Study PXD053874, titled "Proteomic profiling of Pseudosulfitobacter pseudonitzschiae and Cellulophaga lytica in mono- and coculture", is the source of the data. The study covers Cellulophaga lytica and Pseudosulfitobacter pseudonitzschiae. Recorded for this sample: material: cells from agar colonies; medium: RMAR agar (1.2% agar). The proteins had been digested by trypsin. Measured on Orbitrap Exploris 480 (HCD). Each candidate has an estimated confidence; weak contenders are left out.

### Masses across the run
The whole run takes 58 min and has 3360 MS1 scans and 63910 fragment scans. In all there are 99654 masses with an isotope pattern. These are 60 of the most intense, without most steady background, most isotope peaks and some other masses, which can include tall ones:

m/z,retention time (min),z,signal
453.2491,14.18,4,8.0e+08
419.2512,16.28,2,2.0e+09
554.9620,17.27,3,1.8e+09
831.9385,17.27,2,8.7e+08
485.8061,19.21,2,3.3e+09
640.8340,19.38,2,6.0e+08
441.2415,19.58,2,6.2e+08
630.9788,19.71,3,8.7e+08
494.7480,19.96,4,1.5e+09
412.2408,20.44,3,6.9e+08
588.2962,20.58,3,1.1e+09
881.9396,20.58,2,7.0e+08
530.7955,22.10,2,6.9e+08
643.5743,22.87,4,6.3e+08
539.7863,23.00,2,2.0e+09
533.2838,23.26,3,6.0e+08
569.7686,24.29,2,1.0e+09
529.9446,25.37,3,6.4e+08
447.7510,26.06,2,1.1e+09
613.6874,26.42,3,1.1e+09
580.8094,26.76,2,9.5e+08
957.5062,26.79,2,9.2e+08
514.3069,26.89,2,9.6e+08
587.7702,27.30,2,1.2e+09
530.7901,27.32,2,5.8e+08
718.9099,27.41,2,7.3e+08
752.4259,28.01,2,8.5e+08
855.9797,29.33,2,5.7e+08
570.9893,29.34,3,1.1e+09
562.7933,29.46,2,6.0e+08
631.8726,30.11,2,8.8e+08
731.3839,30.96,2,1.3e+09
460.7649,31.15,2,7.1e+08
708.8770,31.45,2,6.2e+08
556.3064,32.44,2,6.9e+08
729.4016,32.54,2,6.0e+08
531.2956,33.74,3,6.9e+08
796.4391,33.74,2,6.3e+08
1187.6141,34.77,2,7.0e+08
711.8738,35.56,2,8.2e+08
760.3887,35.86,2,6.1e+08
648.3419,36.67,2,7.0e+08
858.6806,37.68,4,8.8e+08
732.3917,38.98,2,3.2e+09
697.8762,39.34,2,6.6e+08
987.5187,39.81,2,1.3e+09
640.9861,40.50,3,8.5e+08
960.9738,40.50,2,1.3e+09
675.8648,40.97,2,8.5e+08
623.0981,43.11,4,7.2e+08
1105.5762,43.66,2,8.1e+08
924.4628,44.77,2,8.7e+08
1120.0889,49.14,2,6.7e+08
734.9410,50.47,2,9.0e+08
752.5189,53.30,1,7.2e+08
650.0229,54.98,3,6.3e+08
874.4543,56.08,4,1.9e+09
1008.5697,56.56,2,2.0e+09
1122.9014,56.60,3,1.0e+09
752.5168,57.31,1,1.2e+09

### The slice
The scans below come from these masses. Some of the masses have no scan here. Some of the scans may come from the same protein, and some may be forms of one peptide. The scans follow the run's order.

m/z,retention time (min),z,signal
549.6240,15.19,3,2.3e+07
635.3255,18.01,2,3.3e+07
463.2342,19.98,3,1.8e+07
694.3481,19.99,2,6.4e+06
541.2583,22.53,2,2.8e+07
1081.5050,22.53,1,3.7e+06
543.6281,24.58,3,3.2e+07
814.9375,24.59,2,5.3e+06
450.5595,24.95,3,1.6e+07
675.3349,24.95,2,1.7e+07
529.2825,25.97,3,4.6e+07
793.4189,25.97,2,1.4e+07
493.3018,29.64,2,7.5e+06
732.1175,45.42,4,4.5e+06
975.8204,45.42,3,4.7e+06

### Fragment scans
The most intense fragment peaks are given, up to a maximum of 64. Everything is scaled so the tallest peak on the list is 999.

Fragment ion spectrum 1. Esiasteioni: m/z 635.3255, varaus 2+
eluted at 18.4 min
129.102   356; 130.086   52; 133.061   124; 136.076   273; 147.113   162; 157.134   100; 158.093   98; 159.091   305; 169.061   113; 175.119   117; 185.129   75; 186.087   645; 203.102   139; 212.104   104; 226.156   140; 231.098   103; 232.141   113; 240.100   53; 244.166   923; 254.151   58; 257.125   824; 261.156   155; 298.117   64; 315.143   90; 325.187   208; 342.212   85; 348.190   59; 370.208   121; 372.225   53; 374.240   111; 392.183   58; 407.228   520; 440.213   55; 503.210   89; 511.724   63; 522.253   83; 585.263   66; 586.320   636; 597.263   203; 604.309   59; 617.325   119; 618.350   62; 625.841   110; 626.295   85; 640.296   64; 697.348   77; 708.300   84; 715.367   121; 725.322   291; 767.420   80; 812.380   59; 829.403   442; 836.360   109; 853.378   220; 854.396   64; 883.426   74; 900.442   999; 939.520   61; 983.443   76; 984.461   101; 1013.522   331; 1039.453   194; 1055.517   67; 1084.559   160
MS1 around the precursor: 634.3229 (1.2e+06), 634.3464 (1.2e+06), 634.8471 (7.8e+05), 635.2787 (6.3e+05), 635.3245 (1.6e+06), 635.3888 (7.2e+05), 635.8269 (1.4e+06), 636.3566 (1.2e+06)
Candidates: {"ANALANEPDLNK": "firm, 99%"}
Labelled peaks:
129.10	y_1-H2O
130.09	y_1-NH3
147.11	y_1
157.13	int. AL-CO
158.09	a_2
169.06	b_2-NH3
185.13	int. AL
186.09	b_2
240.10	b_3-NH3
257.13	b_3
261.16	y_2
342.21	a_4
370.21	b_4
374.24	y_3
440.21	int. PDLN
586.32	y_5
697.35	y_6-H2O
715.37	y_6
812.38	y_7-NH3
829.40	y_7
900.44	y_8
1013.52	y_9
1084.56	y_10

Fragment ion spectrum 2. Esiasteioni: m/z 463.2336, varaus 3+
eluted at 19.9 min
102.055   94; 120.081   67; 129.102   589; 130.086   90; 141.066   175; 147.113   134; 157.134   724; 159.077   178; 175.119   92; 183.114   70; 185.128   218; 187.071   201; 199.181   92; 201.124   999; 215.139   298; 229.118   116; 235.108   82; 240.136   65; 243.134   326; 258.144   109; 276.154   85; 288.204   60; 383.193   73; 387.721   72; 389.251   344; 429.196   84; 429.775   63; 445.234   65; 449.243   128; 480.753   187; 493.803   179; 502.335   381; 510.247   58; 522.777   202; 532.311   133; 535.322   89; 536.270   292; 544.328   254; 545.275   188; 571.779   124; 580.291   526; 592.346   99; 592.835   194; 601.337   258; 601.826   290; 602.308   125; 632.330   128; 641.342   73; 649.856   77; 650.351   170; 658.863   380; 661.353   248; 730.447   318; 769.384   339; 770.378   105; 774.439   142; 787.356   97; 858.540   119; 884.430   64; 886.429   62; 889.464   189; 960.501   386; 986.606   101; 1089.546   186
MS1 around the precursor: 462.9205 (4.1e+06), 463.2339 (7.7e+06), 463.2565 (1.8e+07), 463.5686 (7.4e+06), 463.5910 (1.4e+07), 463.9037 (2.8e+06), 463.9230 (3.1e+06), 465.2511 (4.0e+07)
Candidates: {"DLDFKHNLEEK": "firm, 99%"}
Labelled peaks:
102.06	imm E
120.08	imm F
129.10	y_1-H2O
130.09	y_1-NH3
147.11	y_1
201.12	a_2
229.12	b_2
258.14	y_2-H2O
276.15	y_2
449.24	y_7++
522.78	y_8++
571.78	y_9-NH3++
580.29	y_9++
632.33	y_5
769.38	y_6
Probable co-eluting peptide: ALIEADIEEQKK/3 at m/z 462.92, with b_2 185.13, y_4 532.31, y_5 661.35, y_6 774.44, y_7 889.46, y_8 960.50, y_9 1089.55

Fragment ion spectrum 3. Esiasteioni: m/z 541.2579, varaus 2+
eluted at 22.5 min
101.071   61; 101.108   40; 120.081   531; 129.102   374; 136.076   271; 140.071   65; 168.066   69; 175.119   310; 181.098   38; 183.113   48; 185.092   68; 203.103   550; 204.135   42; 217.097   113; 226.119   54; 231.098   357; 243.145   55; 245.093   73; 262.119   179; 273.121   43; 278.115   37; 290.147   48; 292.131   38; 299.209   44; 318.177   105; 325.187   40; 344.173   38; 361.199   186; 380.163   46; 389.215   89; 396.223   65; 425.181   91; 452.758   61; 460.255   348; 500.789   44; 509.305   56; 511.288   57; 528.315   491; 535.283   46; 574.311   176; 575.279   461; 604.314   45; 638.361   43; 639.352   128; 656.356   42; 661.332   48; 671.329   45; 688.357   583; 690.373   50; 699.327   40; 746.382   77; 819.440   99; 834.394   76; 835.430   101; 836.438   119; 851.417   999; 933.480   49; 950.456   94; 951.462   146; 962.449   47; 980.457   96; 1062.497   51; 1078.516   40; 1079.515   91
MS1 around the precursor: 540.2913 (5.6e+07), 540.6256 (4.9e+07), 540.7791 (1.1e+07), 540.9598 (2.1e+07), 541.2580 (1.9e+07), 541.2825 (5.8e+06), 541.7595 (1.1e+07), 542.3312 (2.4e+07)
Candidates: {"TEYNNVWR": "firm, 99%"}
Labelled peaks:
136.08	imm Y
175.12	y_1
203.10	a_2
231.10	b_2
278.12	int. YN
344.17	y_2-NH3
361.20	y_2
574.31	y_4
671.33	y_5-NH3
688.36	y_5
834.39	y_6-NH3
851.42	y_6
962.45	y_7-H2O
980.46	y_7
Probable co-eluting peptide: KAVNKQDFLDAVDR/3 at m/z 540.29, with y_2 290.15, b_3 299.21, y_3 389.22, y_4 460.26, y_5 575.28, y_7 835.43, y_8 950.46, y_9 1078.52

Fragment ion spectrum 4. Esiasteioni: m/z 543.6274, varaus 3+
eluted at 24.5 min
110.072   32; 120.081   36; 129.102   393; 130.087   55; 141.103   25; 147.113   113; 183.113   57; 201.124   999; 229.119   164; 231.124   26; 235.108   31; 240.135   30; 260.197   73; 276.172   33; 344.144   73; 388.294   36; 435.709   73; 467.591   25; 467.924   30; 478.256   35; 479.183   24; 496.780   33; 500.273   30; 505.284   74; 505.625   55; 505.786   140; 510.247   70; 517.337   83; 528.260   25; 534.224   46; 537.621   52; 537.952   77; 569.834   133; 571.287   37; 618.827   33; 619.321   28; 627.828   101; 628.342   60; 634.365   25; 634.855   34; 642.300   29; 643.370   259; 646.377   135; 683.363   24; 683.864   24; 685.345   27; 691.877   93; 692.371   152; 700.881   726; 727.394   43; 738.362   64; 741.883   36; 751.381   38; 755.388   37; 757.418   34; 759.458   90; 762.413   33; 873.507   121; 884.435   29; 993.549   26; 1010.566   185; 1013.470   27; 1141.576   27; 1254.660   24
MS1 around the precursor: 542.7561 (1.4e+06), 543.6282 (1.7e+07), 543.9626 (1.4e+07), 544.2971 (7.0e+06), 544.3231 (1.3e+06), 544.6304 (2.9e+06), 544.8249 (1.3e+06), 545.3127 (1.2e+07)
Compared with scan 2, this peptide measures about 241.18 Da heavier. Shared peaks include that scan's b_2 and y_1. Shifted by that mass, divided by the ion's charge: that scan's y_2 to 517.34 (y_4 here), y_5 to 873.51 (y_7 here), y_6 to 1010.57 (y_8 here), y_7++ to 569.83 (y_9++ here), y_8++ to 643.37 (y_10++ here).
Candidates: {"DLDFKHNLEEKLK": "firm, 99%"}
Labelled peaks:
110.07	imm H
120.08	imm F
129.10	y_1-H2O
130.09	y_1-NH3
147.11	y_1
201.12	a_2
229.12	b_2
260.20	y_2
276.17	int. FK
344.14	b_3
388.29	y_3
435.71	b_7++
467.59	y_11+++
467.92	y_11+++ 13C
496.78	y_8-H2O++
500.27	int. LEEK
505.28	y_12+++
505.79	y_8++
517.34	y_4
528.26	int. DFKH
537.62	p-H2O+++
537.95	p-NH3+++
569.83	y_9++
634.37	y_10-H2O++
634.86	y_10-NH3++
643.37	y_10++
646.38	y_5
685.35	b_11++
691.88	y_11-H2O++
692.37	y_11-NH3++
700.88	y_11++
738.36	b_6-H2O
741.88	b_12++
757.42	y_12++
759.46	y_6
873.51	y_7
993.55	y_8-NH3
1010.57	y_8

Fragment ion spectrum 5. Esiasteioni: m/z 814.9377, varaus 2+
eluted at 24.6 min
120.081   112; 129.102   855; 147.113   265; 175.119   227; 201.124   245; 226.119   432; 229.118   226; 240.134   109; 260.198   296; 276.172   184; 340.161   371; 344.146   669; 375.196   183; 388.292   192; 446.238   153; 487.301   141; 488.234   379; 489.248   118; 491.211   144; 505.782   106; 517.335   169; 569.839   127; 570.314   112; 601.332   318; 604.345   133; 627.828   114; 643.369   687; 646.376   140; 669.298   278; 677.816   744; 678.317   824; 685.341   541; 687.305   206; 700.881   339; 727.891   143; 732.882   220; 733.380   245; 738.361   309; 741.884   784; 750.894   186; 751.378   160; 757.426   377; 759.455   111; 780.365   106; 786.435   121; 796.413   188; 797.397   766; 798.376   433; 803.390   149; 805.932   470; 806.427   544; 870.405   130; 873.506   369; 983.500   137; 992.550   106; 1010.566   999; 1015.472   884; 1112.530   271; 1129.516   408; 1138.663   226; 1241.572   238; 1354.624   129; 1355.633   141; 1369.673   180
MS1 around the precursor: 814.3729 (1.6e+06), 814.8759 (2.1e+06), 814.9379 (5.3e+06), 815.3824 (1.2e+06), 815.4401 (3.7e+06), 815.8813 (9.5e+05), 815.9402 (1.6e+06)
The same neutral mass as scan 4, in a different charge state and at about the same time. Shared peaks include that scan's y_6, y_7, y_8, y_8++, y_9++, y_10++, y_11++ and y_12++.
Candidates: {"DLDFKHNLEEKLK": "firm, 99%"}
Labelled peaks:
120.08	imm F
129.10	y_1-H2O
147.11	y_1
201.12	a_2
229.12	b_2
260.20	y_2
276.17	int. FK
344.15	b_3
388.29	y_3
491.21	b_4
505.78	y_8++
517.34	y_4
569.84	y_9++
643.37	y_10++
646.38	y_5
685.34	b_11++
700.88	y_11++
732.88	b_12-H2O++
733.38	b_12-NH3++
738.36	b_6-H2O
741.88	b_12++
757.43	y_12++
759.46	y_6
805.93	p-H2O++
806.43	p-NH3++
870.41	b_7
873.51	y_7
983.50	b_8
992.55	y_8-H2O
1010.57	y_8
1112.53	b_9
1138.66	y_9
1241.57	b_10
1369.67	b_11

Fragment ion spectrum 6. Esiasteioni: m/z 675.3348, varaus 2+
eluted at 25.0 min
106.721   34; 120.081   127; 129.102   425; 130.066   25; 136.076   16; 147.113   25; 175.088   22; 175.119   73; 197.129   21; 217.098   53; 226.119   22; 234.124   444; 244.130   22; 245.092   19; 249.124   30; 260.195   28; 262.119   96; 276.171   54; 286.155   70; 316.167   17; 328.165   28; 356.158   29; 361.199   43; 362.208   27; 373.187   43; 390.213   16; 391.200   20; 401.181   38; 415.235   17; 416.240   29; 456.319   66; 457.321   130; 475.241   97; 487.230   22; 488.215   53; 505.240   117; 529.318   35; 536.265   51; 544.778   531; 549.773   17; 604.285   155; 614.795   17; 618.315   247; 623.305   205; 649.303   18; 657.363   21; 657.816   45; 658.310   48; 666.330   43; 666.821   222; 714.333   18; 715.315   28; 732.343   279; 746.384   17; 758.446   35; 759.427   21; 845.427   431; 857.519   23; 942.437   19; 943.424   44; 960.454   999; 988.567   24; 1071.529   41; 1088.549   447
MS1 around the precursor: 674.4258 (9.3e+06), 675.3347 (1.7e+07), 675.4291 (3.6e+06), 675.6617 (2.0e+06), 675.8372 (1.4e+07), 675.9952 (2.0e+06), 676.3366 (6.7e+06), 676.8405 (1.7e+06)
Candidates: {"NFKDLQENWR": "firm, 99%"}
Labelled peaks:
120.08	imm F
175.12	y_1
234.12	a_2
244.13	int. KD
245.09	b_2-NH3
262.12	b_2
276.17	int. FK
361.20	y_2
373.19	b_3-NH3
390.21	b_3
391.20	int. FKD
475.24	y_3
487.23	b_4-H2O
488.22	b_4-NH3
505.24	b_4
536.27	y_8-NH3++
544.78	y_8++
604.29	y_4
666.33	p-H2O++
666.82	p-NH3++
714.33	y_5-H2O
715.32	y_5-NH3
732.34	y_5
746.38	b_6
845.43	y_6
942.44	y_7-H2O
943.42	y_7-NH3
960.45	y_7
1071.53	y_8-NH3
1088.55	y_8

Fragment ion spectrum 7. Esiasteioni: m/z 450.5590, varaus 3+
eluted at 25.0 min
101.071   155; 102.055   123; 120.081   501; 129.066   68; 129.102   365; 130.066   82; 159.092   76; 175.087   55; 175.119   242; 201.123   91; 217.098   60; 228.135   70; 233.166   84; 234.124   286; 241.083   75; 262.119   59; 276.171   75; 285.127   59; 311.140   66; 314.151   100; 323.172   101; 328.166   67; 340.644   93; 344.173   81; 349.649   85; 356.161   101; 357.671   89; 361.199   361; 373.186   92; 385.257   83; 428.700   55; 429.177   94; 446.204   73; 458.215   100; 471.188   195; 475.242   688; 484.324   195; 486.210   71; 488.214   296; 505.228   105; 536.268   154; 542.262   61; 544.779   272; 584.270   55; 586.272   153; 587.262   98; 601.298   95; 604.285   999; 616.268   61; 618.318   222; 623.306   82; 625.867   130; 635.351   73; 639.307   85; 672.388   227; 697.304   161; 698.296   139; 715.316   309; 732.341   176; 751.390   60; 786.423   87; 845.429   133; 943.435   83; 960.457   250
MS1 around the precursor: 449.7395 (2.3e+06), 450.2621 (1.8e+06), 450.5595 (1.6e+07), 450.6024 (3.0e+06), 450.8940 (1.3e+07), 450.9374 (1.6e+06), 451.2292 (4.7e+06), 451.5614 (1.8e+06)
The same neutral mass as scan 6, in a different charge state and at about the same time. The peaks in common include that scan's y_1, y_2, y_3, y_4, y_5, y_6, y_7 and y_8++.
Candidates: {"NFKDLQENWR": "firm, 99%"}
Labelled peaks:
101.07	imm Q
102.06	imm E
120.08	imm F
159.09	imm W
175.12	y_1
234.12	a_2
262.12	b_2
276.17	int. FK
344.17	y_2-NH3
357.67	y_5-H2O++
361.20	y_2
373.19	b_3-NH3
458.22	y_3-NH3
475.24	y_3
488.21	b_4-NH3
536.27	y_8-NH3++
544.78	y_8++
586.27	y_4-H2O
587.26	y_4-NH3
601.30	b_5-NH3
604.29	y_4
715.32	y_5-NH3
732.34	y_5
845.43	y_6
943.44	y_7-NH3
960.46	y_7

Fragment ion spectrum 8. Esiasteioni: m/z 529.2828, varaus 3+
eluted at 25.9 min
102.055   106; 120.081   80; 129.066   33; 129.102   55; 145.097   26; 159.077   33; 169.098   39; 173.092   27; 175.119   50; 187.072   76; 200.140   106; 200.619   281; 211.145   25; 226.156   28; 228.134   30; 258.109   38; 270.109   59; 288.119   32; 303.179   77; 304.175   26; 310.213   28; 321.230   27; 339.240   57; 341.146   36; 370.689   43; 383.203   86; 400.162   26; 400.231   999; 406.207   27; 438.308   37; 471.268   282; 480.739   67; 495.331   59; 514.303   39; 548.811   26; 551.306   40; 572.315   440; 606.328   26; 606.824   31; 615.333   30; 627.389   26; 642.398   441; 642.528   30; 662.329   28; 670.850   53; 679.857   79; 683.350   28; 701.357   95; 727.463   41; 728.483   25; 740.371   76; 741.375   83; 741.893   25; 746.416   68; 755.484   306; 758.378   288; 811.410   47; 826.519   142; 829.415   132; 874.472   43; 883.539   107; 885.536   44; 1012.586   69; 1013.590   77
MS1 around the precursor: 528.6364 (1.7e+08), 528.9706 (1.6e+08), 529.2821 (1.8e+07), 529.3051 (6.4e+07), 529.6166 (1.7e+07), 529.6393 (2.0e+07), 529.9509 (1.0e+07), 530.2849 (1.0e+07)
Candidates: {"NLEQNLQSNLEKR": "good, 90%"}
Labelled peaks:
102.06	imm E
175.12	y_1
200.14	a_2
228.13	b_2
551.31	y_9++
606.33	y_10-H2O++
606.82	y_10-NH3++
615.33	y_10++
670.85	y_11-H2O++
679.86	y_11++
746.42	y_6
874.47	y_7
Probable co-eluting peptide: KPIVGFIAGETAPAGR/3 at m/z 528.64, with b_2 226.16, y_3 303.18, b_3 339.24, y_4 400.23, b_4 438.31, y_5 471.27, b_5 495.33, y_6 572.32, b_6 642.40, y_7 701.36, b_7 755.48, y_8 758.38, b_8 826.52, y_9 829.42, b_9 883.54, b_10 1012.59

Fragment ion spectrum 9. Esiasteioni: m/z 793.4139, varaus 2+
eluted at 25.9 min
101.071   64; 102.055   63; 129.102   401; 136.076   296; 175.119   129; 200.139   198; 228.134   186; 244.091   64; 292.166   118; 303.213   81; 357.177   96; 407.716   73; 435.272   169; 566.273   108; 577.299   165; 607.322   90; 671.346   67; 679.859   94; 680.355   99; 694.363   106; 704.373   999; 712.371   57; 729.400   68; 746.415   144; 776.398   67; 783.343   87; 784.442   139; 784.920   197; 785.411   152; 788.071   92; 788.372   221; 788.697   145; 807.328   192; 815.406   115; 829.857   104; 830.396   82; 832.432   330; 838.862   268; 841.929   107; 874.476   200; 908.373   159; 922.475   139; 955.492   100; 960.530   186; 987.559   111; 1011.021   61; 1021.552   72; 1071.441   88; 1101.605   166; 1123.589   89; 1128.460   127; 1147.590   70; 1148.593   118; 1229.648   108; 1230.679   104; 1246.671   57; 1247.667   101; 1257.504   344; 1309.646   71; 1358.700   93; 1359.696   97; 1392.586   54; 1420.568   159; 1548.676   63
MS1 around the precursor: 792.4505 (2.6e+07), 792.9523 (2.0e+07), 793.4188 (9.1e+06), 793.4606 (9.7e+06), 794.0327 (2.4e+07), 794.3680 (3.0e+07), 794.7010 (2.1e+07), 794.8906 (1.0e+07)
The same neutral mass as scan 8, at another charge and at about the same time. The peaks in common include scan 8's b_2, y_1, y_6, y_7 and y_11++.
Candidates: {"NLEQNLQSNLEKR": "good, 90%"}
Labelled peaks:
101.07	imm Q
102.06	imm E
175.12	y_1
200.14	a_2
228.13	b_2
303.21	y_2
357.18	b_3
671.35	y_11-NH3++
679.86	y_11++
680.36	y_11++ 13C
712.37	b_6
746.42	y_6
874.48	y_7
987.56	y_8
1101.61	y_9
1229.65	y_10
1358.70	y_11
1359.70	y_11 13C
Probable co-eluting peptide: RYEENDTYGEYKQPGDLFR/3 at m/z 794.04, with y_3 435.27, y_5 607.32, y_6 704.37, b_6 807.33, y_7 832.43, b_7 908.37, y_8 960.53, b_8 1071.44, y_9 1123.59, b_9 1128.46, b_10 1257.50, y_11 1309.65, b_11 1420.57

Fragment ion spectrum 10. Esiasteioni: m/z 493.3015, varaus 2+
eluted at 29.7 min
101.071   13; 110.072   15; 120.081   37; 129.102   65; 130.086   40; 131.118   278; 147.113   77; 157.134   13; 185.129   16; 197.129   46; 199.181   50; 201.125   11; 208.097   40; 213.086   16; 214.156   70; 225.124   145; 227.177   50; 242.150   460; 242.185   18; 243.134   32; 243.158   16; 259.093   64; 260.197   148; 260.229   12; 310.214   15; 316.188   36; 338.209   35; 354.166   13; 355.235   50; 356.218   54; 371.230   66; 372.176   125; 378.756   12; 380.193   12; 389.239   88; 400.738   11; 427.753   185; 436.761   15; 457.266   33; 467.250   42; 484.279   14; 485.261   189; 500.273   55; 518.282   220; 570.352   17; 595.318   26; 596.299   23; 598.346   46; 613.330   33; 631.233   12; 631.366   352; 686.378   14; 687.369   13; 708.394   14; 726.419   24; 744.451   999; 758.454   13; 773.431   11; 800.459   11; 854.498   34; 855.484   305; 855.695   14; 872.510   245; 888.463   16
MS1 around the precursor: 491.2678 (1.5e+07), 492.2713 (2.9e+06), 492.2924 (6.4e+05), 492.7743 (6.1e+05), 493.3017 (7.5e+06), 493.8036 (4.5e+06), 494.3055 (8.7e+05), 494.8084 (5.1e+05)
Candidates: {"IQIIEELK": "firm, 99%"}
Labelled peaks:
101.07	imm Q
129.10	y_1-H2O
130.09	y_1-NH3
147.11	y_1
199.18	int. II-CO
214.16	a_2
225.12	b_2-NH3
227.18	int. II
242.15	b_2
242.19	y_2-H2O
243.13	int. IE
259.09	int. EE
260.20	y_2
316.19	y_5++
338.21	b_3-NH3
354.17	int. IEE-H2O
355.24	b_3
356.22	int. IIE
371.23	y_3-H2O
372.18	int. IEE
389.24	y_3
427.75	y_7-H2O++
436.76	y_7++
484.28	int. QIIE
485.26	int. IIEE
500.27	y_4-H2O
518.28	y_4
631.37	y_5
708.39	b_6-H2O
744.45	y_6
854.50	y_7-H2O
855.48	y_7-NH3
872.51	y_7

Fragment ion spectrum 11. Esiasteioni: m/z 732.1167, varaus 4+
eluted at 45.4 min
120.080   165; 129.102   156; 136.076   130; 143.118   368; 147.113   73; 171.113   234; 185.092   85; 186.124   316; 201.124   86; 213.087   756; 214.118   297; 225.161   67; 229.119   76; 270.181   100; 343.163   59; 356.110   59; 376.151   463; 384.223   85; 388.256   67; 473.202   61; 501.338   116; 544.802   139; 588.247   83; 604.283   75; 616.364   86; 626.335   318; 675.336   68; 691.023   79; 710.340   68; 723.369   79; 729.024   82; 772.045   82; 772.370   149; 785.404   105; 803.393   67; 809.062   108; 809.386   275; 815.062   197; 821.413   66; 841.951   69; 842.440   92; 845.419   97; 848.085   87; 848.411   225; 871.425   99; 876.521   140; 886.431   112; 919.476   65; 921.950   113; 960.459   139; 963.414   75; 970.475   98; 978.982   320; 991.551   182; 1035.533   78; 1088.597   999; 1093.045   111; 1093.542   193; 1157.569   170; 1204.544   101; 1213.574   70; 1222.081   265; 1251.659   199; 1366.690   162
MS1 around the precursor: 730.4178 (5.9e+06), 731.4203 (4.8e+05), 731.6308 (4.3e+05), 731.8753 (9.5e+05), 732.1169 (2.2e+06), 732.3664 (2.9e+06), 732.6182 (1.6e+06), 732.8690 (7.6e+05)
Against scan 7, this peptide measures about 1575.78 Da heavier. Recurring here: that scan's y_4, y_6 and y_7.
Candidates: {"GLVNVEEDINTTYKNFKDLQENWR": "firm, 99%"}
Labelled peaks:
120.08	imm F
136.08	imm Y
143.12	a_2
171.11	b_2
270.18	b_3
343.16	int. NVE
384.22	b_4
604.28	y_4
675.34	y_10++
723.37	b_7-H2O
729.02	y_17+++
772.05	y_18+++
815.06	y_19+++
845.42	y_6
848.09	y_20+++
871.43	y_13++
921.95	y_14++
960.46	y_7
970.48	y_15-NH3++
978.98	y_15++
1035.53	y_16++
1093.05	y_17++
1093.54	y_17++ 13C
1157.57	y_18++
1213.57	y_19-NH3++
1222.08	y_19++

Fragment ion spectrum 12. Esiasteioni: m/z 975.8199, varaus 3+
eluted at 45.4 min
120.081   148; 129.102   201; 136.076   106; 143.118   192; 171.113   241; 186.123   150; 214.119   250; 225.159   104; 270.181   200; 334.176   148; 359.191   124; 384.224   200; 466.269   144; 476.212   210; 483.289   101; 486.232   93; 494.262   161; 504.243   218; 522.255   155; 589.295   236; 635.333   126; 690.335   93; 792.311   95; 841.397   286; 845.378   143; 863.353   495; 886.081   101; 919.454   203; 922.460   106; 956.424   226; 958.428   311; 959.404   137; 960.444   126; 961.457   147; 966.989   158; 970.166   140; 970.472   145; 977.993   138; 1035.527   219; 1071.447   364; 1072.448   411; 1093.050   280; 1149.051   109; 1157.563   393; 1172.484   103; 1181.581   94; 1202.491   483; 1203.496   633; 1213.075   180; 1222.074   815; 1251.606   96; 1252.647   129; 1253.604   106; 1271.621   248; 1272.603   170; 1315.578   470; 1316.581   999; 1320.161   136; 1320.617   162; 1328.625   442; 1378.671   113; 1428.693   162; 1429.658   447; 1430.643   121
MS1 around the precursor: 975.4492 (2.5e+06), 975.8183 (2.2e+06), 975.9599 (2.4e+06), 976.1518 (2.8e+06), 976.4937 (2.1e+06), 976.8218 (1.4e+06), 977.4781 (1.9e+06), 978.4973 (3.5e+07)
The same neutral mass as scan 11, at another charge and at about the same time. The peaks in common include that scan's b_2, b_3, b_4, y_7, y_16++, y_17++, y_18++ and y_19++.
Candidates: {"GLVNVEEDINTTYKNFKDLQENWR": "good, 90%"}
Labelled peaks:
120.08	imm F
136.08	imm Y
143.12	a_2
171.11	b_2
270.18	b_3
384.22	b_4
466.27	b_5-NH3
483.29	b_5
494.26	int. TTYK
919.45	b_16++
960.44	y_7
970.47	y_15-NH3++
1035.53	y_16++
1093.05	y_17++
1149.05	y_18-NH3++
1157.56	y_18++
1213.08	y_19-H2O++
1222.07	y_19++
1271.62	y_20++
1328.63	y_21++

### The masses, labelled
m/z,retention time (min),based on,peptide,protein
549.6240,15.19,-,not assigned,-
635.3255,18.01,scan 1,ANALANEPDLNK,Chromosome segregation protein (F0RHF9)
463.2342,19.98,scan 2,DLDFKHNLEEK,Chromosome segregation protein (F0RHF9)
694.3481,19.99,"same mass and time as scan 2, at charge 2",DLDFKHNLEEK,Chromosome segregation protein (F0RHF9)
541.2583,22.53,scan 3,TEYNNVWR,Chromosome segregation protein (F0RHF9)
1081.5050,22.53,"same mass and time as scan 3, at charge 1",TEYNNVWR,Chromosome segregation protein (F0RHF9)
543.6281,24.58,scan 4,DLDFKHNLEEKLK,Chromosome segregation protein (F0RHF9)
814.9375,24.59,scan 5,DLDFKHNLEEKLK,Chromosome segregation protein (F0RHF9)
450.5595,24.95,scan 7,NFKDLQENWR,Chromosome segregation protein (F0RHF9)
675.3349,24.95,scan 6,NFKDLQENWR,Chromosome segregation protein (F0RHF9)
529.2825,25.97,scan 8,NLEQNLQSNLEKR,Chromosome segregation protein (F0RHF9)
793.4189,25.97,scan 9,NLEQNLQSNLEKR,Chromosome segregation protein (F0RHF9)
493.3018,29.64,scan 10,IQIIEELK,Chromosome segregation protein (F0RHF9)
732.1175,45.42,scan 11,GLVNVEEDINTTYKNFKDLQENWR,Chromosome segregation protein (F0RHF9)
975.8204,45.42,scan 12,GLVNVEEDINTTYKNFKDLQENWR,Chromosome segregation protein (F0RHF9)

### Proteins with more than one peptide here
- Scans 1, 2, 3, 4, 5, 6, 7, 8, 9, 10, 11 and 12: 8 peptides of Chromosome segregation protein (Celly_2408, F0RHF9). These scans cover residues 188-232, 240-247, 268-280 and 285-296 of its 682 residues.